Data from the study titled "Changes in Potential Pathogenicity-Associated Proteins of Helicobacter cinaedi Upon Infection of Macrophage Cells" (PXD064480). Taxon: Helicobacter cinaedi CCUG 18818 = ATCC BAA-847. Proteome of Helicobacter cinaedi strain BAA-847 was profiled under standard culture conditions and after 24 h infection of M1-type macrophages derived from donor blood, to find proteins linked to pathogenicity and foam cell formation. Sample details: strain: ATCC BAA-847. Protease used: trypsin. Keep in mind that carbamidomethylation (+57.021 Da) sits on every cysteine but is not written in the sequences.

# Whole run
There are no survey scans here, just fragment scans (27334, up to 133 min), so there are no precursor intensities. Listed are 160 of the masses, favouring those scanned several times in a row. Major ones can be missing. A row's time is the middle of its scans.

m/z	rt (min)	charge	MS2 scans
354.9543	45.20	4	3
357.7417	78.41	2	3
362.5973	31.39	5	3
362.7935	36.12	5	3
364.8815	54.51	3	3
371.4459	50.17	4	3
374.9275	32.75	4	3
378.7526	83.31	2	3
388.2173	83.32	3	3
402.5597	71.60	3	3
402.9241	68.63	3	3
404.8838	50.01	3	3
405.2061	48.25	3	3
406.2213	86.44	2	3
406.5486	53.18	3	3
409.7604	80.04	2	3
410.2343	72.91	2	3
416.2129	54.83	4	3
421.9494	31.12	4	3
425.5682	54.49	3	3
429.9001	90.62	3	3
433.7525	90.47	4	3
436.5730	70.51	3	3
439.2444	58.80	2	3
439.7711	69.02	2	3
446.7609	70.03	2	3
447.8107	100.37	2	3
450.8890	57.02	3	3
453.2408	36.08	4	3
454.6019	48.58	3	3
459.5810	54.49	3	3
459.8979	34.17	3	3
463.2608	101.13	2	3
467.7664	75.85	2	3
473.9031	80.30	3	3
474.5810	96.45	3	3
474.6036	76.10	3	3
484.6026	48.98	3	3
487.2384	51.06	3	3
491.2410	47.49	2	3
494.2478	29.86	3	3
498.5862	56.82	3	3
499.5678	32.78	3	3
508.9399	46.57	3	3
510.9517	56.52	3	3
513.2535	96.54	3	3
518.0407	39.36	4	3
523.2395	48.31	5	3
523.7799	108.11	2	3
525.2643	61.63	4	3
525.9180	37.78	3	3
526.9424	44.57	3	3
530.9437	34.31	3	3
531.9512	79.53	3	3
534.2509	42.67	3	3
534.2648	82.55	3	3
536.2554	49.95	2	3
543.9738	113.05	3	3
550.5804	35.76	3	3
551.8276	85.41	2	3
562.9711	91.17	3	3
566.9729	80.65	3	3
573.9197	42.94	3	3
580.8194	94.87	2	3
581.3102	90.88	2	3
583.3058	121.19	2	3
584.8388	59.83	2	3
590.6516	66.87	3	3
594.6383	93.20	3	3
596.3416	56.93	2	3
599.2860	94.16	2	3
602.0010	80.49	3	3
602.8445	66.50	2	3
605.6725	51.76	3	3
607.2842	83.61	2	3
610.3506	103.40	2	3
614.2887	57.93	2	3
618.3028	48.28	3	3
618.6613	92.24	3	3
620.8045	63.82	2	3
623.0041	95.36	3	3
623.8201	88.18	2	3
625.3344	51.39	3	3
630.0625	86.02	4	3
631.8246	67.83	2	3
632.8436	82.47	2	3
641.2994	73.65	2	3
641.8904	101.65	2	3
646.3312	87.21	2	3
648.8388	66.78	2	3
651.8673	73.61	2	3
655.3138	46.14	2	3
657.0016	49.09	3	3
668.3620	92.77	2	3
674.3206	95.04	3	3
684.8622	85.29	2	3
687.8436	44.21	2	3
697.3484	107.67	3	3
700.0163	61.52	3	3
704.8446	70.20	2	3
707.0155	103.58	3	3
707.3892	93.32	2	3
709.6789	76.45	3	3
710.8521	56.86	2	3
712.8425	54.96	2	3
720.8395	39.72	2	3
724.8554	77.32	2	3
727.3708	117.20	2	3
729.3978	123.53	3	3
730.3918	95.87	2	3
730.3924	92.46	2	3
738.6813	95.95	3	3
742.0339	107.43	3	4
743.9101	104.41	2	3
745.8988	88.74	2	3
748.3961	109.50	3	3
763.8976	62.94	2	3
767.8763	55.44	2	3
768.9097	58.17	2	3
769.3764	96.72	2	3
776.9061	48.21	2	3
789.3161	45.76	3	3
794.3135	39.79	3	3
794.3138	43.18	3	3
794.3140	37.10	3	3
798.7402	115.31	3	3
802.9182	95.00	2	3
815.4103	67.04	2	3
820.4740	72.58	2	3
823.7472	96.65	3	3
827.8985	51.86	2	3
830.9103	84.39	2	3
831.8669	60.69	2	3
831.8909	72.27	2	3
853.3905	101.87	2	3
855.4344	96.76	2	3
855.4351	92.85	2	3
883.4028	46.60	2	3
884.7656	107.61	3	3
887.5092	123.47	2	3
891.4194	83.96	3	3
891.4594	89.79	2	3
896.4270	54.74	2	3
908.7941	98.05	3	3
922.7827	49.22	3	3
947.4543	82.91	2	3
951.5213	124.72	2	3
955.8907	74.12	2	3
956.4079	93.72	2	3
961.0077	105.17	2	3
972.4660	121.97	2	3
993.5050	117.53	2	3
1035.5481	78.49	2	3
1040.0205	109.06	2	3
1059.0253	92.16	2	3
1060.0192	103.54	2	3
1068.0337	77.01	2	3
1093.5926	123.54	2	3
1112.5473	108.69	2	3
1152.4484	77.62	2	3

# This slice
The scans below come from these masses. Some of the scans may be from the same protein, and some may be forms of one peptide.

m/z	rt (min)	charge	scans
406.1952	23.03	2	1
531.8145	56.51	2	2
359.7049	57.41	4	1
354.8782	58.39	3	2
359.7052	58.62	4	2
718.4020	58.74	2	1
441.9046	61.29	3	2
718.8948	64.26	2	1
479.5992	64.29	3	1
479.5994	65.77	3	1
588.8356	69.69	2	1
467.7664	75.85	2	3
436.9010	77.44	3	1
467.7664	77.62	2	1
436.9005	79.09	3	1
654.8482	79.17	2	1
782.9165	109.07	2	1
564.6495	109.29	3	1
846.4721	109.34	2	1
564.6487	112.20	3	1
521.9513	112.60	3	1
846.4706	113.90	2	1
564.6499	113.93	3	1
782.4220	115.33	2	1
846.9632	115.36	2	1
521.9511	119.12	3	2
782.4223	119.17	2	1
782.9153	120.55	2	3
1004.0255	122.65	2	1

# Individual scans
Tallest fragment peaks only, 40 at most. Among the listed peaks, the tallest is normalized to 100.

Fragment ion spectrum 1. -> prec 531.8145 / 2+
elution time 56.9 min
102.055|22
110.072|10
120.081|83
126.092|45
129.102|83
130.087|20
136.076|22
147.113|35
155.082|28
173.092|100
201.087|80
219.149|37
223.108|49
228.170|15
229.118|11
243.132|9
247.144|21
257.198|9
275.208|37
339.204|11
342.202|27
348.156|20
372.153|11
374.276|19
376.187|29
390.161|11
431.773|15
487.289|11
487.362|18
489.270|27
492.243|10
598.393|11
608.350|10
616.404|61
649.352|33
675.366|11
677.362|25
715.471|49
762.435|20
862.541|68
Peak annotations: 147.113 y(1) +K | 275.208 y(2) +K | 374.276 y(3) +V | 487.362 y(4) +L | 616.404 y(5) +E | 715.471 y(6) +V | 862.541 y(7) +F | 431.773 y(7)++ | 201.087 b(2) +AE | 348.156 b(3) +F | 129.102 y(1)-H2O | 130.087 y(1)-NH3 | 257.198 y(2)-H2O | 598.393 y(5)-H2O | 487.289 y(8)-H2O++ | 173.092 a(2) | 219.149 internal FV-CO | 228.170 internal VK | 229.118 internal VE | 243.132 internal EL | 247.144 internal FV | 342.202 internal VEL | 376.187 internal EFV | 489.270 internal FVEL | 102.055 Imm-E | 120.081 Imm-F
Best candidate: AEFVELVKK
P(correct): 0.99

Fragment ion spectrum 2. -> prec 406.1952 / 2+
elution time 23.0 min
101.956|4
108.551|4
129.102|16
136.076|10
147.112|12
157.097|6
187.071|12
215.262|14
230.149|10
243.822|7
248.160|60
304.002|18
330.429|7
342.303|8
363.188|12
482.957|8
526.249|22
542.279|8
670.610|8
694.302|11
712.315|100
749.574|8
Peak annotations: 147.112 y(1) +K | 248.160 y(2) +T | 363.188 y(3) +D | 526.249 y(4) +Y | 712.315 y(6) +GE | 157.097 b(2) +VG | 230.149 y(2)-H2O | 694.302 y(6)-H2O | 129.102 a(2) | 187.071 internal GE | 136.076 Imm-Y
Best candidate: VGEYDTK
P(correct): 0.99

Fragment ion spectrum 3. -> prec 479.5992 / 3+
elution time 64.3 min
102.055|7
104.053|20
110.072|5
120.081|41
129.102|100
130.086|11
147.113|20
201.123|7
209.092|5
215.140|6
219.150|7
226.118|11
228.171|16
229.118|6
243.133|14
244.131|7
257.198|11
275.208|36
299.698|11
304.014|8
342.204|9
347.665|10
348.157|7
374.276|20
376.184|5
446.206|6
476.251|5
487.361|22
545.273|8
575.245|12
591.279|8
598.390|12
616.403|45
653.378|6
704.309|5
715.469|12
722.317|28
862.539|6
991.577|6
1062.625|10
Relative to scan 1, the neutral mass is about 374.16 Da heavier. Shared peaks include that scan's y(1), y(2), y(3), y(4), y(5), y(6) and y(7). Moved by the same mass: that scan's b(2) to 575.245 (b(5) here), b(3) to 722.317 (b(6) here).
Peak annotations: 147.113 y(1) +K | 275.208 y(2) +K | 374.276 y(3) +V | 487.361 y(4) +L | 616.403 y(5) +E | 715.469 y(6) +V | 862.539 y(7) +F | 991.577 y(8) +E | 1062.625 y(9) +A | 653.378 y(11)++ +N[Deamidated]K | 446.206 b(4) | 575.245 b(5) +E | 722.317 b(6) +F | 129.102 y(1)-H2O | 130.086 y(1)-NH3 | 257.198 y(2)-H2O | 598.390 y(5)-H2O | 299.698 y(5)-H2O++ | 704.309 b(6)-H2O | 201.123 internal VE-CO | 215.140 internal EL-CO | 228.171 internal VK | 229.118 internal VE | 243.133 internal EL | 244.131 internal N[Deamidated]K | 342.204 internal VEL | 348.157 internal AEF | 376.184 internal EFV | 476.251 internal KAEF | 102.055 Imm-E | 104.053 Imm-M | 120.081 Imm-F
Best candidate: MN[Deamidated]KAEFVELVKK
P(correct): 0.98

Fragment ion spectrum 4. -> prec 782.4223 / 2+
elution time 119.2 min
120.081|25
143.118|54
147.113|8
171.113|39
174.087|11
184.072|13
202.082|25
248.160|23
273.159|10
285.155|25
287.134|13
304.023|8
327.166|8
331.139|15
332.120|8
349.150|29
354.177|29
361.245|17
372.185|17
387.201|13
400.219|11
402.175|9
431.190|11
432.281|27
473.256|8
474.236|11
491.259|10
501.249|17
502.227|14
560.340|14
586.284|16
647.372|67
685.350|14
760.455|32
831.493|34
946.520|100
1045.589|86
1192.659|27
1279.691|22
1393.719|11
Peak annotations: 147.113 y(1) +K | 248.160 y(2) +T | 361.245 y(3) +L | 432.281 y(4) +A | 560.340 y(5) +Q | 647.372 y(6) +S | 760.455 y(7) +I | 831.493 y(8) +A | 946.520 y(9) +D | 1045.589 y(10) +V | 1192.659 y(11) +F | 1279.691 y(12) +S | 1393.719 y(13) +N | 171.113 b(2) +AV | 285.155 b(3) +N | 372.185 b(4) +S | 354.177 b(4)-H2O | 501.249 b(5)-H2O | 502.227 b(5)-NH3 | 143.118 a(2) | 174.087 internal NS-CO | 184.072 internal NS-H2O | 202.082 internal NS | 287.134 internal SQA | 331.139 internal NSF-H2O | 349.150 internal NSF | 400.219 internal AISQ | 120.081 Imm-F
Best candidate: AVNSFVDAISQALTK
P(correct): 0.99

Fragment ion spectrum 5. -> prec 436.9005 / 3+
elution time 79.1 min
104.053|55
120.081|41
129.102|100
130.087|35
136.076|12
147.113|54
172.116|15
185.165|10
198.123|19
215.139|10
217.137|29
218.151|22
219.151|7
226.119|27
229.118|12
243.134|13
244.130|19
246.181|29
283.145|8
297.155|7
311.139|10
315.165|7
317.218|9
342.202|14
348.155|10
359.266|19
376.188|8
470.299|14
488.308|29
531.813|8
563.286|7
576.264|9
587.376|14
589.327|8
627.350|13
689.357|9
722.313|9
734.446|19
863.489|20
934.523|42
Compared with scan 3, the neutral mass is about 128.10 Da lighter. The peaks in common include that scan's b(6) and y(1). Moved by the same mass: scan 3's y(3) to 246.181 (y(2) here), y(4) to 359.266 (y(3) here), y(5) to 488.308 (y(4) here), y(6) to 587.376 (y(5) here), y(7) to 734.446 (y(6) here).
Peak annotations: 147.113 y(1) +K | 246.181 y(2) +V | 359.266 y(3) +L | 488.308 y(4) +E | 587.376 y(5) +V | 734.446 y(6) +F | 863.489 y(7) +E | 934.523 y(8) +A | 531.813 y(9)++ +K | 589.327 y(10)++ +N[Deamidated] | 722.313 b(6) | 129.102 y(1)-H2O | 130.087 y(1)-NH3 | 470.299 y(4)-H2O | 215.139 internal EL-CO | 229.118 internal VE | 243.134 internal EL | 244.130 internal N[Deamidated]K | 315.165 internal N[Deamidated]KA | 342.202 internal VEL | 348.155 internal AEF | 376.188 internal EFV | 104.053 Imm-M | 120.081 Imm-F
Best candidate: MN[Deamidated]KAEFVELVK
P(correct): 0.99

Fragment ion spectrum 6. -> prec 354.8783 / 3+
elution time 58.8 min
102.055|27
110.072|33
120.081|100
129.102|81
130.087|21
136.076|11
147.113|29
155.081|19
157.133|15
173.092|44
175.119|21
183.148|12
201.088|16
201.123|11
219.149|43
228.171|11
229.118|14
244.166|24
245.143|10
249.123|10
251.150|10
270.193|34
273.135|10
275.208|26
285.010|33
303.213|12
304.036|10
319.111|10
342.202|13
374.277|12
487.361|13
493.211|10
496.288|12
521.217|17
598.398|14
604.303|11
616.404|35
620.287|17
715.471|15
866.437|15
The same neutral mass as scan 1, at another charge, but 2 min later. Recurring here: scan 1's b(2), y(1), y(2), y(3), y(4), y(5) and y(6).
Peak annotations: 147.113 y(1) +K | 275.208 y(2) +K | 374.277 y(3) +V | 487.361 y(4) +L | 616.404 y(5) +E | 715.471 y(6) +V | 201.088 b(2) +AE | 129.102 y(1)-H2O | 130.087 y(1)-NH3 | 598.398 y(5)-H2O | 173.092 a(2) | 342.202 internal VEL | 102.055 Imm-E | 120.081 Imm-F
Best candidate: AEFVELVKK
P(correct): 0.99

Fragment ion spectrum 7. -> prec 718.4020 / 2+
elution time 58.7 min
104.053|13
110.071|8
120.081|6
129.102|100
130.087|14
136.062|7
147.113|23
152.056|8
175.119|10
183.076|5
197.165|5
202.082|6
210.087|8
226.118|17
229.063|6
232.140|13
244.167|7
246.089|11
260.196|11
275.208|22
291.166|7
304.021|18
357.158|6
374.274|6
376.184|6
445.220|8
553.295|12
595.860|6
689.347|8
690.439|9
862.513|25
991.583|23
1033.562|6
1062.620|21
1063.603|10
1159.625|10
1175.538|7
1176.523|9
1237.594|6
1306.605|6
Compared with scan 3, this peptide measures about 0.99 Da lighter. Shared peaks include that scan's y(1), y(2), y(3), y(8) and y(9). Shifted by that mass: scan 3's b(4) to 445.220.
Peak annotations: 147.113 y(1) +K | 275.208 y(2) +K | 374.274 y(3) +V | 991.583 y(8) | 1062.620 y(9) +A | 595.860 y(10)++ +K | 246.089 b(2) +MN | 445.220 b(4) +KA | 129.102 y(1)-H2O | 130.087 y(1)-NH3 | 229.063 b(2)-NH3 | 357.158 b(3)-NH3 | 376.184 internal EFV | 104.053 Imm-M | 120.081 Imm-F
Best candidate: MNKAEFVELVKK
P(correct): 0.99

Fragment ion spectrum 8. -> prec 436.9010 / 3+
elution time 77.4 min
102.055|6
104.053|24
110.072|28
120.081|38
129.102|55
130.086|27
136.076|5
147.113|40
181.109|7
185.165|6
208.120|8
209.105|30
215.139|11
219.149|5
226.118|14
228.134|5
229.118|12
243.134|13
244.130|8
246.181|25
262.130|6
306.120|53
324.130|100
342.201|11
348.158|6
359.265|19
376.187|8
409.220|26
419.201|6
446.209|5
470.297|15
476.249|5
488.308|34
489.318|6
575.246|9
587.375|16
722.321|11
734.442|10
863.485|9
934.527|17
Same precursor as scan 5, but 2 min earlier. The peaks in common include that scan's y(1), y(2), y(3), y(4), y(5), y(6), y(7) and y(8).
Peak annotations: 147.113 y(1) +K | 246.181 y(2) +V | 359.265 y(3) +L | 488.308 y(4) +E | 587.375 y(5) +V | 734.442 y(6) +F | 863.485 y(7) +E | 934.527 y(8) +A | 446.209 b(4) | 575.246 b(5) +E | 722.321 b(6) +F | 129.102 y(1)-H2O | 130.086 y(1)-NH3 | 470.297 y(4)-H2O | 215.139 internal EL-CO | 229.118 internal VE | 243.134 internal EL | 244.130 internal N[Deamidated]K | 342.201 internal VEL | 348.158 internal AEF | 376.187 internal EFV | 476.249 internal KAEF | 102.055 Imm-E | 104.053 Imm-M | 120.081 Imm-F
Best candidate: MN[Deamidated]KAEFVELVK
P(correct): 0.98

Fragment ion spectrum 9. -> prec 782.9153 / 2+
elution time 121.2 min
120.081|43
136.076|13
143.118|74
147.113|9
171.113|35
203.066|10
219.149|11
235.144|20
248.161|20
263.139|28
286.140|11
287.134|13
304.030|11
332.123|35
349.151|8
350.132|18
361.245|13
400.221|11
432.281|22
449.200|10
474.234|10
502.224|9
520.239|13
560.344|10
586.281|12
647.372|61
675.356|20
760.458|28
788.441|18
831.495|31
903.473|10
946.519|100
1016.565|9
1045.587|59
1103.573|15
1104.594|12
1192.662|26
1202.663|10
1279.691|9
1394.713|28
Against scan 4, the neutral mass is about 0.99 Da heavier. The peaks in common include scan 4's y(5), y(6), y(7), y(8), y(9), y(10), y(11) and y(12). Moved by the same mass: that scan's b(3) to 286.140, y(13) to 1394.713.
Peak annotations: 147.113 y(1) +K | 248.161 y(2) +T | 361.245 y(3) +L | 432.281 y(4) +A | 560.344 y(5) +Q | 647.372 y(6) +S | 760.458 y(7) +I | 831.495 y(8) +A | 946.519 y(9) +D | 1045.587 y(10) +V | 1192.662 y(11) +F | 1279.691 y(12) +S | 1394.713 y(13) +N[Deamidated] | 171.113 b(2) +AV | 286.140 b(3) +N[Deamidated] | 520.239 b(5) +SF | 502.224 b(5)-H2O | 143.118 a(2) | 203.066 internal N[Deamidated]S | 287.134 internal SQA | 332.123 internal N[Deamidated]SF-H2O | 350.132 internal N[Deamidated]SF | 400.221 internal AISQ | 449.200 internal VN[Deamidated]SF | 120.081 Imm-F
Best candidate: AVN[Deamidated]SFVDAISQALTK
P(correct): 0.99

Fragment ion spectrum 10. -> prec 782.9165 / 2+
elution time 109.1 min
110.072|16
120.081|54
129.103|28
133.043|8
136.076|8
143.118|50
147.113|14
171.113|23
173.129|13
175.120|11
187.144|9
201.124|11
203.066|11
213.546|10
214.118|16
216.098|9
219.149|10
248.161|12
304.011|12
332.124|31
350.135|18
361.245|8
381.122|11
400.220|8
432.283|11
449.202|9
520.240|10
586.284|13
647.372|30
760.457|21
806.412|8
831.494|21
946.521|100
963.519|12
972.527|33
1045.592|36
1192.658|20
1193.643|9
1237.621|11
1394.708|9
The same precursor as scan 9, but 12 min earlier. Shared peaks include scan 9's y(4), y(6), y(7), y(8), y(9), y(10), y(11) and y(13).
Peak annotations: 147.113 y(1) +K | 248.161 y(2) +T | 361.245 y(3) +L | 432.283 y(4) +A | 647.372 y(6) +SQ | 760.457 y(7) +I | 831.494 y(8) +A | 946.521 y(9) +D | 1045.592 y(10) +V | 1192.658 y(11) +F | 1394.708 y(13) +N[Deamidated]S | 171.113 b(2) +AV | 520.240 b(5) +N[Deamidated]SF | 129.103 y(1)-H2O | 143.118 a(2) | 173.129 internal IS-CO | 201.124 internal IS | 203.066 internal N[Deamidated]S | 216.098 internal SQ | 332.124 internal N[Deamidated]SF-H2O | 350.135 internal N[Deamidated]SF | 400.220 internal AISQ | 449.202 internal VN[Deamidated]SF | 120.081 Imm-F
Best candidate: AVN[Deamidated]SFVDAISQALTK
P(correct): 0.98

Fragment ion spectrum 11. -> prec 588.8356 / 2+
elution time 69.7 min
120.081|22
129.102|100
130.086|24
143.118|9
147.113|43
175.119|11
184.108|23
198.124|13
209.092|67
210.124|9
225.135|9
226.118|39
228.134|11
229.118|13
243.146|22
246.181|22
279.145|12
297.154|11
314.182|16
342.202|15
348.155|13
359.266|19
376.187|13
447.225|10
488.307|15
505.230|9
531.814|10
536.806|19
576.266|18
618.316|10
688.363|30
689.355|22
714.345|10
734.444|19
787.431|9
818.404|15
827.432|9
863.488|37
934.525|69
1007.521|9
Relative to scan 5, the neutral mass is about 132.02 Da lighter. Shared peaks include that scan's y(1), y(2), y(3), y(4), y(6), y(7), y(8) and y(9)++.
Peak annotations: 147.113 y(1) +K | 246.181 y(2) +V | 359.266 y(3) +L | 488.307 y(4) +E | 734.444 y(6) +FV | 863.488 y(7) +E | 934.525 y(8) +A | 531.814 y(9)++ +K | 243.146 b(2) +NK | 314.182 b(3) +A | 818.404 b(7) | 129.102 y(1)-H2O | 130.086 y(1)-NH3 | 225.135 b(2)-H2O | 226.118 b(2)-NH3 | 297.154 b(3)-NH3 | 229.118 internal VE | 342.202 internal VEL | 348.155 internal AEF | 376.187 internal EFV | 447.225 internal AEFV | 505.230 internal EFVE | 120.081 Imm-F
Best candidate: NKAEFVELVK
P(correct): 0.99
Probably mixed in: GIGYVPSESIR [z=2] - 175.119 y(1) | 228.134 b(3) | 688.363 y(6) | 787.431 y(7) | 1007.521 y(9)

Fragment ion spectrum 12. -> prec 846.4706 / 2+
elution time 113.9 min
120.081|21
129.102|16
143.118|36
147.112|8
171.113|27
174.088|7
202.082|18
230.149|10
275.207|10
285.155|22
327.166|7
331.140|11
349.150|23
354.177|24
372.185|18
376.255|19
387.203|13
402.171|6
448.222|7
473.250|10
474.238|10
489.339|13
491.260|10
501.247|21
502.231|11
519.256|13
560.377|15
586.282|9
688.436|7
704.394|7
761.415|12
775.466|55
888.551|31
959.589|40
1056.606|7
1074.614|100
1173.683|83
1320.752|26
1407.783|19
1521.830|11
Compared with scan 4, the neutral mass is about 128.10 Da heavier. Recurring here: scan 4's b(2), b(3), b(4) and y(1). Shifted by that mass: that scan's y(2) to 376.255 (y(3) here), y(3) to 489.339 (y(4) here), y(4) to 560.377 (y(5) here), y(5) to 688.436 (y(6) here), y(6) to 775.466 (y(7) here).
Peak annotations: 147.112 y(1) +K | 275.207 y(2) +K | 376.255 y(3) +T | 489.339 y(4) +L | 560.377 y(5) +A | 688.436 y(6) +Q | 775.466 y(7) +S | 888.551 y(8) +I | 959.589 y(9) +A | 1074.614 y(10) +D | 1173.683 y(11) +V | 1320.752 y(12) +F | 1407.783 y(13) +S | 704.394 y(13)++ | 1521.830 y(14) +N | 761.415 y(14)++ | 171.113 b(2) +AV | 285.155 b(3) +N | 372.185 b(4) +S | 519.256 b(5) +F | 129.102 y(1)-H2O | 1056.606 y(10)-H2O | 354.177 b(4)-H2O | 501.247 b(5)-H2O | 502.231 b(5)-NH3 | 143.118 a(2) | 491.260 a(5) | 174.088 internal NS-CO | 202.082 internal NS | 230.149 internal TK | 331.140 internal NSF-H2O | 349.150 internal NSF | 448.222 internal VNSF | 120.081 Imm-F
Best candidate: AVNSFVDAISQALTKK
P(correct): 0.99

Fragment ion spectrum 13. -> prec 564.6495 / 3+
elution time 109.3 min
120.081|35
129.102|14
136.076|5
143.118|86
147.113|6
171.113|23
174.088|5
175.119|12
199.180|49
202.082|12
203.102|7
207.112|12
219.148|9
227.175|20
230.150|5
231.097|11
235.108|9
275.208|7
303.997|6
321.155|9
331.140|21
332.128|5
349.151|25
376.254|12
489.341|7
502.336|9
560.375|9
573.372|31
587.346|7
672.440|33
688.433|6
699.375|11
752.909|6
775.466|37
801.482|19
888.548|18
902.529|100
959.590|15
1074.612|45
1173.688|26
The same neutral mass as scan 12, in a different charge state, but 5 min earlier. Recurring here: scan 12's y(4), y(5), y(6), y(7), y(8), y(9), y(10) and y(11).
Peak annotations: 147.113 y(1) +K | 275.208 y(2) +K | 376.254 y(3) +T | 489.341 y(4) +L | 560.375 y(5) +A | 688.433 y(6) +Q | 775.466 y(7) +S | 888.548 y(8) +I | 959.590 y(9) +A | 1074.612 y(10) +D | 1173.688 y(11) +V | 587.346 y(11)++ | 171.113 b(2) +AV | 129.102 y(1)-H2O | 752.909 y(14)-NH3++ | 143.118 a(2) | 174.088 internal NS-CO | 202.082 internal NS | 207.112 internal SF-CO | 230.150 internal TK | 235.108 internal SF | 331.140 internal NSF-H2O | 349.151 internal NSF | 120.081 Imm-F
Best candidate: AVNSFVDAISQALTKK
P(correct): 0.99
Probably mixed in: LITEVATLLR [z=2] - 175.119 y(1) | 227.175 b(2) | 502.336 y(4) | 573.372 y(5) | 672.440 y(6) | 801.482 y(7) | 902.529 y(8)

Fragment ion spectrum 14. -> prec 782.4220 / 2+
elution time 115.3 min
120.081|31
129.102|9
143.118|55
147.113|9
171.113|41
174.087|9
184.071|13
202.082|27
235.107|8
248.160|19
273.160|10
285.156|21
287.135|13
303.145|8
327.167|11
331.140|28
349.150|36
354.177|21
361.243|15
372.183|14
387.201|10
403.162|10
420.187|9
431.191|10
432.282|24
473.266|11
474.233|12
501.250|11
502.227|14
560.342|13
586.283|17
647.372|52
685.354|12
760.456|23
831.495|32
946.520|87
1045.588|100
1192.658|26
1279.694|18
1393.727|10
Same precursor as scan 4, but 4 min earlier. The peaks in common include that scan's y(6), y(7), y(8), y(9), y(10), y(11), y(12) and y(13).
Peak annotations: 147.113 y(1) +K | 248.160 y(2) +T | 361.243 y(3) +L | 432.282 y(4) +A | 560.342 y(5) +Q | 647.372 y(6) +S | 760.456 y(7) +I | 831.495 y(8) +A | 946.520 y(9) +D | 1045.588 y(10) +V | 1192.658 y(11) +F | 1279.694 y(12) +S | 1393.727 y(13) +N | 171.113 b(2) +AV | 285.156 b(3) +N | 372.183 b(4) +S | 129.102 y(1)-H2O | 354.177 b(4)-H2O | 501.250 b(5)-H2O | 502.227 b(5)-NH3 | 143.118 a(2) | 174.087 internal NS-CO | 184.071 internal NS-H2O | 202.082 internal NS | 235.107 internal SF | 287.135 internal SQA | 331.140 internal NSF-H2O | 349.150 internal NSF | 120.081 Imm-F
Best candidate: AVNSFVDAISQALTK
P(correct): 0.99

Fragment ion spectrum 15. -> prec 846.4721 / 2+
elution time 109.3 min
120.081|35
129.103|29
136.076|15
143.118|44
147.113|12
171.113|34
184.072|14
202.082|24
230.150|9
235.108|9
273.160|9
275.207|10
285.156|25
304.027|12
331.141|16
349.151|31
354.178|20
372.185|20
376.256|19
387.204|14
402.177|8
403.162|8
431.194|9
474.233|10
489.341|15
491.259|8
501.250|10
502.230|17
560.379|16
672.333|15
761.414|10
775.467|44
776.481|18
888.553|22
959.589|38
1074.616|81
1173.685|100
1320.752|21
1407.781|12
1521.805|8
The same neutral mass as scan 13, at another charge and at about the same time. Recurring here: that scan's y(3), y(4), y(5), y(7), y(8), y(9), y(10) and y(11).
Peak annotations: 147.113 y(1) +K | 275.207 y(2) +K | 376.256 y(3) +T | 489.341 y(4) +L | 560.379 y(5) +A | 775.467 y(7) +SQ | 888.553 y(8) +I | 959.589 y(9) +A | 1074.616 y(10) +D | 1173.685 y(11) +V | 1320.752 y(12) +F | 1407.781 y(13) +S | 761.414 y(14)++ +N | 171.113 b(2) +AV | 285.156 b(3) +N | 372.185 b(4) +S | 129.103 y(1)-H2O | 354.178 b(4)-H2O | 501.250 b(5)-H2O | 502.230 b(5)-NH3 | 143.118 a(2) | 184.072 internal NS-H2O | 202.082 internal NS | 230.150 internal TK | 235.108 internal SF | 331.141 internal NSF-H2O | 349.151 internal NSF | 120.081 Imm-F
Best candidate: AVNSFVDAISQALTKK
P(correct): 0.99

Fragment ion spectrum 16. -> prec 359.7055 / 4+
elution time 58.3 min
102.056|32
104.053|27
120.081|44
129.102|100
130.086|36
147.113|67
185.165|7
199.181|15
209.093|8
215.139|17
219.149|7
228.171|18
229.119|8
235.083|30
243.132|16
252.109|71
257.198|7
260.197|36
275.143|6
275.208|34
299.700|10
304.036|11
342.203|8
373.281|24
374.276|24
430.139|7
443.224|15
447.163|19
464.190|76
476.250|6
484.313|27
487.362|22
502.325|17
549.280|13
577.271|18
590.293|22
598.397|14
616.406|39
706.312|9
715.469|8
Same neutral mass as scan 7, at another charge and at about the same time. The peaks in common include scan 7's y(1), y(2) and y(3).
Peak annotations: 147.113 y(1) +K | 275.208 y(2) +K | 374.276 y(3) +V | 487.362 y(4) +L | 616.406 y(5) +E | 715.469 y(6) +V | 129.102 y(1)-H2O | 130.086 y(1)-NH3 | 257.198 y(2)-H2O | 598.397 y(5)-H2O | 299.700 y(5)-H2O++ | 342.203 internal VEL | 443.224 internal NKAE | 476.250 internal KAEF | 102.056 Imm-E | 104.053 Imm-M | 120.081 Imm-F
Best candidate: MNKAEFVELVKK
P(correct): 0.99
Probably mixed in: NHPDIELLK [z=3] - 252.109 b(2) | 260.197 y(2) | 373.281 y(3) | 464.190 b(4) | 502.325 y(4) | 577.271 b(5) | 706.312 b(6)

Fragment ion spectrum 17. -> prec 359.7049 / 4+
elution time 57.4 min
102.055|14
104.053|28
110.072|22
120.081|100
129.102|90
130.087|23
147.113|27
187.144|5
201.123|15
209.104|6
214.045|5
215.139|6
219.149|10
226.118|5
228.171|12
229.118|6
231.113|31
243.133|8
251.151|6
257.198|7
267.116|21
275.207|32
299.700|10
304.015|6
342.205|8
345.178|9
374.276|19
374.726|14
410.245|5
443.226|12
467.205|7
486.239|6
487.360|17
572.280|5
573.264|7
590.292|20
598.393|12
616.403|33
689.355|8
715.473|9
The same neutral mass as scan 7, at another charge. The peaks in common include that scan's y(1), y(2) and y(3).
Peak annotations: 147.113 y(1) +K | 275.207 y(2) +K | 374.276 y(3) +V | 487.360 y(4) +L | 616.403 y(5) +E | 715.473 y(6) +V | 129.102 y(1)-H2O | 130.087 y(1)-NH3 | 257.198 y(2)-H2O | 598.393 y(5)-H2O | 299.700 y(5)-H2O++ | 201.123 internal VE-CO | 215.139 internal EL-CO | 228.171 internal VK | 229.118 internal VE | 243.133 internal EL | 342.205 internal VEL | 443.226 internal NKAE | 102.055 Imm-E | 104.053 Imm-M | 120.081 Imm-F
Best candidate: MNKAEFVELVKK
P(correct): 0.99

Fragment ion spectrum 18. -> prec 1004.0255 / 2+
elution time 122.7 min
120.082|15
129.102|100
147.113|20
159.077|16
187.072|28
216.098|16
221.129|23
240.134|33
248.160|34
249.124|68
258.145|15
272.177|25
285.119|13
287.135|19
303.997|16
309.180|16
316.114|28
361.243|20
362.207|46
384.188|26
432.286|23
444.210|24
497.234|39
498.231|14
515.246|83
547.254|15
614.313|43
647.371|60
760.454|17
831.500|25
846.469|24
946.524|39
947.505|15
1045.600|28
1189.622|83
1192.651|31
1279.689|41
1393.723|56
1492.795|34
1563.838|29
Against scan 4, the neutral mass is about 443.21 Da heavier. The peaks in common include that scan's y(6), y(7), y(8), y(9), y(10), y(11), y(12) and y(13). Shifted by that mass: scan 4's b(2) to 614.313 (b(6) here).
Peak annotations: 147.113 y(1) +K | 248.160 y(2) +T | 361.243 y(3) +L | 432.286 y(4) +A | 647.371 y(6) +SQ | 760.454 y(7) +I | 831.500 y(8) +A | 946.524 y(9) +D | 1045.600 y(10) +V | 1192.651 y(11) +F | 1279.689 y(12) +S | 1393.723 y(13) +N | 1492.795 y(14) +V | 1563.838 y(15) +A | 846.469 y(16)++ +K | 187.072 b(2) +DA | 316.114 b(3) +E | 444.210 b(4) +K | 515.246 b(5) +A | 614.313 b(6) +V | 129.102 y(1)-H2O | 497.234 b(5)-H2O | 159.077 a(2) | 216.098 internal SQ | 240.134 internal EK-H2O | 258.145 internal EK | 287.135 internal SQA | 120.082 Imm-F
Best candidate: DAEKAVNSFVDAISQALTK
P(correct): 0.99

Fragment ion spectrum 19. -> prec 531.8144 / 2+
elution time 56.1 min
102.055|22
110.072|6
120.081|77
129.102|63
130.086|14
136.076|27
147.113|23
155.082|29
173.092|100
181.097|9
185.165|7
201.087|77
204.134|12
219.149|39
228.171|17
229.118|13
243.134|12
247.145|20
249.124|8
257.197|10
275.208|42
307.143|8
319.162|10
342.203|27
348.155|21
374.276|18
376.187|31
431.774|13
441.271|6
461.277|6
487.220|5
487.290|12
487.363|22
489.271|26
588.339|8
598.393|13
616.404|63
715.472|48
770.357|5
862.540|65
Same precursor as scan 1. Recurring here: scan 1's y(1), y(2), y(3), y(4), y(5), y(6), y(7) and y(7)++.
Peak annotations: 147.113 y(1) +K | 275.208 y(2) +K | 374.276 y(3) +V | 487.363 y(4) +L | 616.404 y(5) +E | 715.472 y(6) +V | 862.540 y(7) +F | 431.774 y(7)++ | 201.087 b(2) +AE | 348.155 b(3) +F | 129.102 y(1)-H2O | 130.086 y(1)-NH3 | 257.197 y(2)-H2O | 598.393 y(5)-H2O | 487.290 y(8)-H2O++ | 173.092 a(2) | 219.149 internal FV-CO | 228.171 internal VK | 229.118 internal VE | 243.134 internal EL | 247.145 internal FV | 342.203 internal VEL | 376.187 internal EFV | 441.271 internal VELV | 489.271 internal FVEL | 102.055 Imm-E | 120.081 Imm-F
Best candidate: AEFVELVKK
P(correct): 0.99

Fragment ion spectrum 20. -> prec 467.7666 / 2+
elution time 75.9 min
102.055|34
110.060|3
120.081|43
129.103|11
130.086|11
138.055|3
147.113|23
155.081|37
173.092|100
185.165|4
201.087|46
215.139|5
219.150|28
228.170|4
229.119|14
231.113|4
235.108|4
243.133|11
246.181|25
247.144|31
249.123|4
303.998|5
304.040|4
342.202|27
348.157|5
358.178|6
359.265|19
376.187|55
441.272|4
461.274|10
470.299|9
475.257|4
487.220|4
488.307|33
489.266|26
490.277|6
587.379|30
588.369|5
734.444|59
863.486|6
Compared with scan 6, the neutral mass is about 128.09 Da lighter. The peaks in common include scan 6's b(2) and y(1). Shifted by that mass: scan 6's y(3) to 246.181 (y(2) here), y(4) to 359.265 (y(3) here), y(5) to 488.307 (y(4) here), y(6) to 587.379 (y(5) here).
Peak annotations: 147.113 y(1) +K | 246.181 y(2) +V | 359.265 y(3) +L | 488.307 y(4) +E | 587.379 y(5) +V | 734.444 y(6) +F | 863.486 y(7) +E | 201.087 b(2) +AE | 348.157 b(3) +F | 129.103 y(1)-H2O | 130.086 y(1)-NH3 | 228.170 y(2)-H2O | 470.299 y(4)-H2O | 173.092 a(2) | 215.139 internal EL-CO | 219.150 internal FV-CO | 229.119 internal VE | 243.133 internal EL | 247.144 internal FV | 342.202 internal VEL | 358.178 internal EFV-H2O | 376.187 internal EFV | 441.272 internal VELV | 102.055 Imm-E | 120.081 Imm-F
Best candidate: AEFVELVK
P(correct): 0.99

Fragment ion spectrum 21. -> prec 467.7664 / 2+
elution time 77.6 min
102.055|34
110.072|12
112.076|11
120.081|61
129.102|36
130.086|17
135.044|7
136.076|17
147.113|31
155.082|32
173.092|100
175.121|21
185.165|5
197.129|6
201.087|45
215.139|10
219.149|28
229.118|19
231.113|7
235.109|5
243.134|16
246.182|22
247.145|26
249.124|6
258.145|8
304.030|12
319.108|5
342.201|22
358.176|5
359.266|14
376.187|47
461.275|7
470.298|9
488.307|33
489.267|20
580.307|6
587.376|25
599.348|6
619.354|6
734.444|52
The same precursor as scan 20, but 2 min later. Recurring here: scan 20's b(2), y(1), y(2), y(3), y(4), y(5) and y(6).
Peak annotations: 147.113 y(1) +K | 246.182 y(2) +V | 359.266 y(3) +L | 488.307 y(4) +E | 587.376 y(5) +V | 734.444 y(6) +F | 201.087 b(2) +AE | 129.102 y(1)-H2O | 130.086 y(1)-NH3 | 470.298 y(4)-H2O | 173.092 a(2) | 215.139 internal EL-CO | 219.149 internal FV-CO | 229.118 internal VE | 243.134 internal EL | 247.145 internal FV | 342.201 internal VEL | 358.176 internal EFV-H2O | 376.187 internal EFV | 102.055 Imm-E | 120.081 Imm-F
Best candidate: AEFVELVK
P(correct): 0.99

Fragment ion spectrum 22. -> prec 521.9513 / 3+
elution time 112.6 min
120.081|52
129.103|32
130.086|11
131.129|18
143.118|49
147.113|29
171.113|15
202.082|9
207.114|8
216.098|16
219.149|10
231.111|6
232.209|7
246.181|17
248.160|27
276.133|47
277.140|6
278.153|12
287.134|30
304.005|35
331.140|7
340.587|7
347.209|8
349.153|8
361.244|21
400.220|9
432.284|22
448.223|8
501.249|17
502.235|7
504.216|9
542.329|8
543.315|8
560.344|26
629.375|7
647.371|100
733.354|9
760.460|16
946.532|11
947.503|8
The same neutral mass as scan 4, at another charge, but 7 min earlier. Recurring here: scan 4's y(1), y(2), y(3), y(4), y(5), y(6), y(7) and y(9).
Peak annotations: 147.113 y(1) +K | 248.160 y(2) +T | 361.244 y(3) +L | 432.284 y(4) +A | 560.344 y(5) +Q | 647.371 y(6) +S | 760.460 y(7) +I | 946.532 y(9) +DA | 171.113 b(2) +AV | 733.354 b(7) | 129.103 y(1)-H2O | 130.086 y(1)-NH3 | 542.329 y(5)-H2O | 543.315 y(5)-NH3 | 501.249 b(5)-H2O | 502.235 b(5)-NH3 | 143.118 a(2) | 202.082 internal NS | 216.098 internal SQ | 287.134 internal SQA | 331.140 internal NSF-H2O | 349.153 internal NSF | 400.220 internal AISQ | 448.223 internal VNSF | 120.081 Imm-F
Best candidate: AVNSFVDAISQALTK
P(correct): 0.99

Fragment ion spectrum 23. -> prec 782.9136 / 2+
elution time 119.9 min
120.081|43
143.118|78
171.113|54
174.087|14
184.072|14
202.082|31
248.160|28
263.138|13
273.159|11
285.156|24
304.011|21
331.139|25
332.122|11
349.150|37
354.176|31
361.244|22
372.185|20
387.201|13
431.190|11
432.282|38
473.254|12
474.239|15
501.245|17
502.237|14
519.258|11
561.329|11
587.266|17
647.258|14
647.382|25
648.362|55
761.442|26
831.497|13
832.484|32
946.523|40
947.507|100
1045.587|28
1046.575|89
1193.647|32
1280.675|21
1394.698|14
The same precursor as scan 9. A modification may sit on another residue here, which would move the fragments between the two sites. Shared peaks include that scan's b(2), y(2), y(3), y(4) and y(13).
Peak annotations: 248.160 y(2) +TK | 361.244 y(3) +L | 432.282 y(4) +A | 561.329 y(5) +Q[Deamidated] | 648.362 y(6) +S | 761.442 y(7) +I | 832.484 y(8) +A | 947.507 y(9) +D | 1046.575 y(10) +V | 1193.647 y(11) +F | 1280.675 y(12) +S | 1394.698 y(13) +N | 171.113 b(2) +AV | 285.156 b(3) +N | 372.185 b(4) +S | 519.258 b(5) +F | 354.176 b(4)-H2O | 501.245 b(5)-H2O | 502.237 b(5)-NH3 | 143.118 a(2) | 174.087 internal NS-CO | 184.072 internal NS-H2O | 202.082 internal NS | 331.139 internal NSF-H2O | 349.150 internal NSF | 120.081 Imm-F
Best candidate: AVNSFVDAISQ[Deamidated]ALTK
P(correct): 0.99

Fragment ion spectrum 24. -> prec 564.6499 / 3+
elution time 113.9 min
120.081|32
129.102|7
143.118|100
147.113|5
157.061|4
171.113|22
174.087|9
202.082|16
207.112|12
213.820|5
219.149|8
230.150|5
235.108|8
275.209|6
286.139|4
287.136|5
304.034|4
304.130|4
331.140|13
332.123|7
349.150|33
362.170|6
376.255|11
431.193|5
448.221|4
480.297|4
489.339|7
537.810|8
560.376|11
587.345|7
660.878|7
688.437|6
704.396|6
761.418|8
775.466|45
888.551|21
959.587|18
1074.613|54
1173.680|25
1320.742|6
The same precursor as scan 13, but 5 min later. Recurring here: that scan's y(5), y(6), y(7), y(8), y(9), y(10), y(11) and y(11)++.
Peak annotations: 147.113 y(1) +K | 275.209 y(2) +K | 376.255 y(3) +T | 489.339 y(4) +L | 560.376 y(5) +A | 688.437 y(6) +Q | 775.466 y(7) +S | 888.551 y(8) +I | 959.587 y(9) +A | 480.297 y(9)++ | 1074.613 y(10) +D | 537.810 y(10)++ | 1173.680 y(11) +V | 587.345 y(11)++ | 1320.742 y(12) +F | 660.878 y(12)++ | 704.396 y(13)++ +S | 761.418 y(14)++ +N | 171.113 b(2) +AV | 129.102 y(1)-H2O | 143.118 a(2) | 174.087 internal NS-CO | 202.082 internal NS | 207.112 internal SF-CO | 230.150 internal TK | 235.108 internal SF | 286.139 internal VDA | 287.136 internal SQA | 331.140 internal NSF-H2O | 349.150 internal NSF | 362.170 internal FVD | 448.221 internal VNSF | 120.081 Imm-F
Best candidate: AVNSFVDAISQALTKK
P(correct): 0.99

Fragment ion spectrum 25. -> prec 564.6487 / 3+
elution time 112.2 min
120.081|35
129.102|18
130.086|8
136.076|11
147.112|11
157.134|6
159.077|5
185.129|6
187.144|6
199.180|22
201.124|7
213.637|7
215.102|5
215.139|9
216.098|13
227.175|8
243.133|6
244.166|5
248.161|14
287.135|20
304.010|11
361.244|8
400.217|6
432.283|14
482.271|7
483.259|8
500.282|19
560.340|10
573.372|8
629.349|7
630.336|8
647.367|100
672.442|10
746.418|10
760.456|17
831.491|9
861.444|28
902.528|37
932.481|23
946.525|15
Against scan 22, this peptide measures about 128.09 Da heavier. The peaks in common include scan 22's y(1), y(2), y(3), y(4), y(5), y(6), y(7) and y(9). Shifted by that mass: that scan's b(7) to 861.444 (b(8) here).
Peak annotations: 147.112 y(1) +K | 248.161 y(2) +T | 361.244 y(3) +L | 432.283 y(4) +A | 560.340 y(5) +Q | 647.367 y(6) +S | 760.456 y(7) +I | 831.491 y(8) +A | 946.525 y(9) +D | 500.282 b(5) | 746.418 b(7) +FV | 861.444 b(8) +D | 932.481 b(9) +A | 129.102 y(1)-H2O | 130.086 y(1)-NH3 | 482.271 b(5)-H2O | 483.259 b(5)-NH3 | 157.134 internal AI-CO | 185.129 internal AI | 187.144 internal LT-CO | 201.124 internal IS | 215.102 internal VD | 215.139 internal LT | 216.098 internal SQ | 287.135 internal SQA | 400.217 internal AISQ | 120.081 Imm-F
Best candidate: KAVNSFVDAISQALTK
P(correct): 0.99

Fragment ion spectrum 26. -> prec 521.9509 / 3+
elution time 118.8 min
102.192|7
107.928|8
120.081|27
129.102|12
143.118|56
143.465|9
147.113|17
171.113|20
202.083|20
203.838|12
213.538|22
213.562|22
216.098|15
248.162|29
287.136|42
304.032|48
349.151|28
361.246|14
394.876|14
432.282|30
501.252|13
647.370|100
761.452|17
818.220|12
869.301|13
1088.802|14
Same neutral mass as scan 4, at another charge and at about the same time. Recurring here: scan 4's b(2), y(1), y(2), y(3), y(4) and y(6).
Peak annotations: 147.113 y(1) +K | 248.162 y(2) +T | 361.246 y(3) +L | 432.282 y(4) +A | 647.370 y(6) +SQ | 171.113 b(2) +AV | 129.102 y(1)-H2O | 501.252 b(5)-H2O | 143.118 a(2) | 202.083 internal NS | 216.098 internal SQ | 287.136 internal SQA | 349.151 internal NSF | 120.081 Imm-F
Best candidate: AVNSFVDAISQALTK
P(correct): 0.90

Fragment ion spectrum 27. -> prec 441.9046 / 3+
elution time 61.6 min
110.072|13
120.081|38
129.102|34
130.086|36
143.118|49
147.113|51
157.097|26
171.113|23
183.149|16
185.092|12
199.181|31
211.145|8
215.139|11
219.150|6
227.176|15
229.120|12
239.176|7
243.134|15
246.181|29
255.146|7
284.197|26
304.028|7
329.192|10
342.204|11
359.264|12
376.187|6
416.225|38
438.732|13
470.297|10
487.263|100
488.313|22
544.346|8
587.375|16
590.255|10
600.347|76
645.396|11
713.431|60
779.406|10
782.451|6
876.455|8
Compared with scan 8, the neutral mass is about 15.01 Da heavier. Recurring here: that scan's y(1), y(2), y(3), y(4) and y(5). Moved by the same mass: that scan's b(5) to 590.255.
Peak annotations: 147.113 y(1) +K | 246.181 y(2) +V | 359.264 y(3) +L | 488.313 y(4) +E | 587.375 y(5) +V | 590.255 b(5) | 129.102 y(1)-H2O | 130.086 y(1)-NH3 | 470.297 y(4)-H2O | 342.204 internal VEL | 376.187 internal EFV | 120.081 Imm-F
Best candidate: M[Oxidation]NKAEFVELVK
P(correct): 0.99

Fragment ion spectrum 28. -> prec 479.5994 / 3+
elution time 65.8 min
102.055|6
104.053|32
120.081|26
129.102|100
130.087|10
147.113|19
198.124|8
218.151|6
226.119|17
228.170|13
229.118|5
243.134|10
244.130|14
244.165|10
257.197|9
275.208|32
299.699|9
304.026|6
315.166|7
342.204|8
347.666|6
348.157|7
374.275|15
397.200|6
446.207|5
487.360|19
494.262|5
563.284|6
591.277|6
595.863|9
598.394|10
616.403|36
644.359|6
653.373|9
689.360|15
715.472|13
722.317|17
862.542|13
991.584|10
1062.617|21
Same precursor as scan 3. The peaks in common include scan 3's y(3), y(4), y(5), y(6), y(7), y(8), y(9) and y(11)++.
Peak annotations: 147.113 y(1) +K | 275.208 y(2) +K | 374.275 y(3) +V | 487.360 y(4) +L | 616.403 y(5) +E | 715.472 y(6) +V | 862.542 y(7) +F | 991.584 y(8) +E | 1062.617 y(9) +A | 595.863 y(10)++ +K | 653.373 y(11)++ +N[Deamidated] | 446.207 b(4) | 722.317 b(6) +EF | 129.102 y(1)-H2O | 130.087 y(1)-NH3 | 257.197 y(2)-H2O | 598.394 y(5)-H2O | 299.699 y(5)-H2O++ | 228.170 internal VK | 229.118 internal VE | 243.134 internal EL | 244.130 internal N[Deamidated]K | 315.166 internal N[Deamidated]KA | 342.204 internal VEL | 348.157 internal AEF | 102.055 Imm-E | 104.053 Imm-M | 120.081 Imm-F
Best candidate: MN[Deamidated]KAEFVELVKK
P(correct): 0.99

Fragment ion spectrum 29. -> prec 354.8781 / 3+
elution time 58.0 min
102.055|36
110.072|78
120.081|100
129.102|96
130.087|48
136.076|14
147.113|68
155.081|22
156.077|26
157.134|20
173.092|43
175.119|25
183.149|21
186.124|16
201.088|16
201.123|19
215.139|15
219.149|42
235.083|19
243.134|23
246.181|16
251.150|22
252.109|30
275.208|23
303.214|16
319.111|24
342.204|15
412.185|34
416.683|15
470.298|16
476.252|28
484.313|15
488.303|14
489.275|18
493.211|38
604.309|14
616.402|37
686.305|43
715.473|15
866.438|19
The same precursor as scan 6. Shared peaks include that scan's b(2), y(1), y(2), y(5) and y(6).
Peak annotations: 147.113 y(1) +K | 275.208 y(2) +K | 616.402 y(5) +ELV | 715.473 y(6) +V | 201.088 b(2) +AE | 129.102 y(1)-H2O | 130.087 y(1)-NH3 | 173.092 a(2) | 342.204 internal VEL | 470.298 internal ELVK | 489.275 internal FVEL | 102.055 Imm-E | 120.081 Imm-F
Best candidate: AEFVELVKK
P(correct): 0.99

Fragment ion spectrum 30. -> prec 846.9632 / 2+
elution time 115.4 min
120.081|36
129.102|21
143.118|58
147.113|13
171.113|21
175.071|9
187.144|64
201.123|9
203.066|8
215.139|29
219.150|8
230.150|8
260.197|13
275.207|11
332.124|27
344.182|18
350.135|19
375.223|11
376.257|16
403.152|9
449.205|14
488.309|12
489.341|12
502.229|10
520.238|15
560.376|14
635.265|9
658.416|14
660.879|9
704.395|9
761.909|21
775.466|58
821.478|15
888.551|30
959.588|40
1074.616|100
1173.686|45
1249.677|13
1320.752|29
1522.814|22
Relative to scan 15, this peptide measures about 0.98 Da heavier. Shared peaks include scan 15's y(4), y(5), y(7), y(8), y(9), y(10), y(11) and y(12). Shifted by that mass, divided by the ion's charge: that scan's y(14)++ to 761.909.
Peak annotations: 147.113 y(1) +K | 275.207 y(2) +K | 376.257 y(3) +T | 489.341 y(4) +L | 560.376 y(5) +A | 775.466 y(7) +SQ | 888.551 y(8) +I | 959.588 y(9) +A | 1074.616 y(10) +D | 1173.686 y(11) +V | 1320.752 y(12) +F | 660.879 y(12)++ | 704.395 y(13)++ +S | 1522.814 y(14) +N[Deamidated] | 761.909 y(14)++ | 171.113 b(2) +AV | 520.238 b(5) +N[Deamidated]SF | 129.102 y(1)-H2O | 502.229 b(5)-H2O | 143.118 a(2) | 175.071 internal N[Deamidated]S-CO | 187.144 internal LT-CO | 201.123 internal IS | 203.066 internal N[Deamidated]S | 215.139 internal LT | 230.150 internal TK | 332.124 internal N[Deamidated]SF-H2O | 350.135 internal N[Deamidated]SF | 449.205 internal VN[Deamidated]SF | 120.081 Imm-F
Best candidate: AVN[Deamidated]SFVDAISQALTKK
P(correct): 0.99

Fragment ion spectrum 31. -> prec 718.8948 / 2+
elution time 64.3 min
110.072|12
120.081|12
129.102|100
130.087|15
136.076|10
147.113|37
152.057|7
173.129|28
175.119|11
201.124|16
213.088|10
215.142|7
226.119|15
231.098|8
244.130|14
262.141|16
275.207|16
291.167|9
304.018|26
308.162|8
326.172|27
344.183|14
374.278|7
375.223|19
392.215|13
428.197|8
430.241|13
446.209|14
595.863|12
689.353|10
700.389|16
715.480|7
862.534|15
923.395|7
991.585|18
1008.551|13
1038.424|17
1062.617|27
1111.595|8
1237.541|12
Same neutral mass as scan 3, in a different charge state and at about the same time. The peaks in common include that scan's b(4), y(1), y(2), y(3), y(6), y(7), y(8) and y(9).
Peak annotations: 147.113 y(1) +K | 275.207 y(2) +K | 374.278 y(3) +V | 715.480 y(6) +VEL | 862.534 y(7) +F | 991.585 y(8) +E | 1062.617 y(9) +A | 595.863 y(10)++ +K | 446.209 b(4) | 129.102 y(1)-H2O | 130.087 y(1)-NH3 | 428.197 b(4)-H2O | 120.081 Imm-F
Best candidate: MN[Deamidated]KAEFVELVKK
P(correct): 0.99

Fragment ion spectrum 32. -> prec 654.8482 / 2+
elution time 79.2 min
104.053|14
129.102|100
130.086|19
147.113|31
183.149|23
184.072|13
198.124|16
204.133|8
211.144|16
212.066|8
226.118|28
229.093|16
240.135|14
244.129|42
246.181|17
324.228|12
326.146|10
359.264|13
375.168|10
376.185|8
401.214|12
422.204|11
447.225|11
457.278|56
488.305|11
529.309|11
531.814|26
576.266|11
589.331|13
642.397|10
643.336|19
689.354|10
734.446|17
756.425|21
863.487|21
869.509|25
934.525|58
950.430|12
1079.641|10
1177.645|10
The same neutral mass as scan 8, in a different charge state, but 2 min later. Recurring here: scan 8's y(1), y(2), y(3), y(4), y(6), y(7) and y(8).
Peak annotations: 147.113 y(1) +K | 246.181 y(2) +V | 359.264 y(3) +L | 488.305 y(4) +E | 734.446 y(6) +FV | 863.487 y(7) +E | 934.525 y(8) +A | 531.814 y(9)++ +K | 1177.645 y(10) +N[Deamidated] | 589.331 y(10)++ | 375.168 b(3) +MN[Deamidated]K | 950.430 b(8) | 129.102 y(1)-H2O | 130.086 y(1)-NH3 | 376.185 internal EFV | 447.225 internal AEFV | 104.053 Imm-M
Best candidate: MN[Deamidated]KAEFVELVK
P(correct): 0.99

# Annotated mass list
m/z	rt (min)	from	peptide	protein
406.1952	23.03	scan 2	VGEYDTK	hup
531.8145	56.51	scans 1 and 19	AEFVELVKK	hup
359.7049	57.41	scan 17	MNKAEFVELVKK	hup
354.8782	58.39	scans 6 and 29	AEFVELVKK	hup
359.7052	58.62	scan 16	MNKAEFVELVKK	hup
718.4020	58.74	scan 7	MNKAEFVELVKK	hup
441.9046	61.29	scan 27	M[Oxidation]NKAEFVELVK	hup
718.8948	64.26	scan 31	MN[Deamidated]KAEFVELVKK	hup
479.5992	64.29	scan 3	MN[Deamidated]KAEFVELVKK	hup
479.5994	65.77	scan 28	MN[Deamidated]KAEFVELVKK	hup
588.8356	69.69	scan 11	NKAEFVELVK	hup
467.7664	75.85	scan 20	AEFVELVK	hup
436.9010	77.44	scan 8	MN[Deamidated]KAEFVELVK	hup
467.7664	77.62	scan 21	AEFVELVK	hup
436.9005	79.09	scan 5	MN[Deamidated]KAEFVELVK	hup
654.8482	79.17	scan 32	MN[Deamidated]KAEFVELVK	hup
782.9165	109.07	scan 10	AVN[Deamidated]SFVDAISQALTK	hup
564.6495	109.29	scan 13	AVNSFVDAISQALTKK	hup
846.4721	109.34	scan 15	AVNSFVDAISQALTKK	hup
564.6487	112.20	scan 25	KAVNSFVDAISQALTK	hup
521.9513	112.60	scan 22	AVNSFVDAISQALTK	hup
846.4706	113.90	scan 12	AVNSFVDAISQALTKK	hup
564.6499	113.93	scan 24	AVNSFVDAISQALTKK	hup
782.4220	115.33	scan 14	AVNSFVDAISQALTK	hup
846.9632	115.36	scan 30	AVN[Deamidated]SFVDAISQALTKK	hup
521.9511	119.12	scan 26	AVNSFVDAISQALTK	hup
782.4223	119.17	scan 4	AVNSFVDAISQALTK	hup
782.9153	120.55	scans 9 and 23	AVN[Deamidated]SFVDAISQALTK	hup
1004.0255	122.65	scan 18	DAEKAVNSFVDAISQALTK	hup

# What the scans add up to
- Scans 1, 2, 3, 4, 5, 6, 7, 8, 9, 10, 11, 12, 13, 14, 15, 16, 17, 18, 19, 20, 21, 22, 23, 24, 25, 26, 27, 28, 29, 30, 31 and 32: 10 peptides of DNA-binding protein HU (hup, A0AAI8QHU3). These scans cover residues 1-19 and 21-40 of its 95 residues.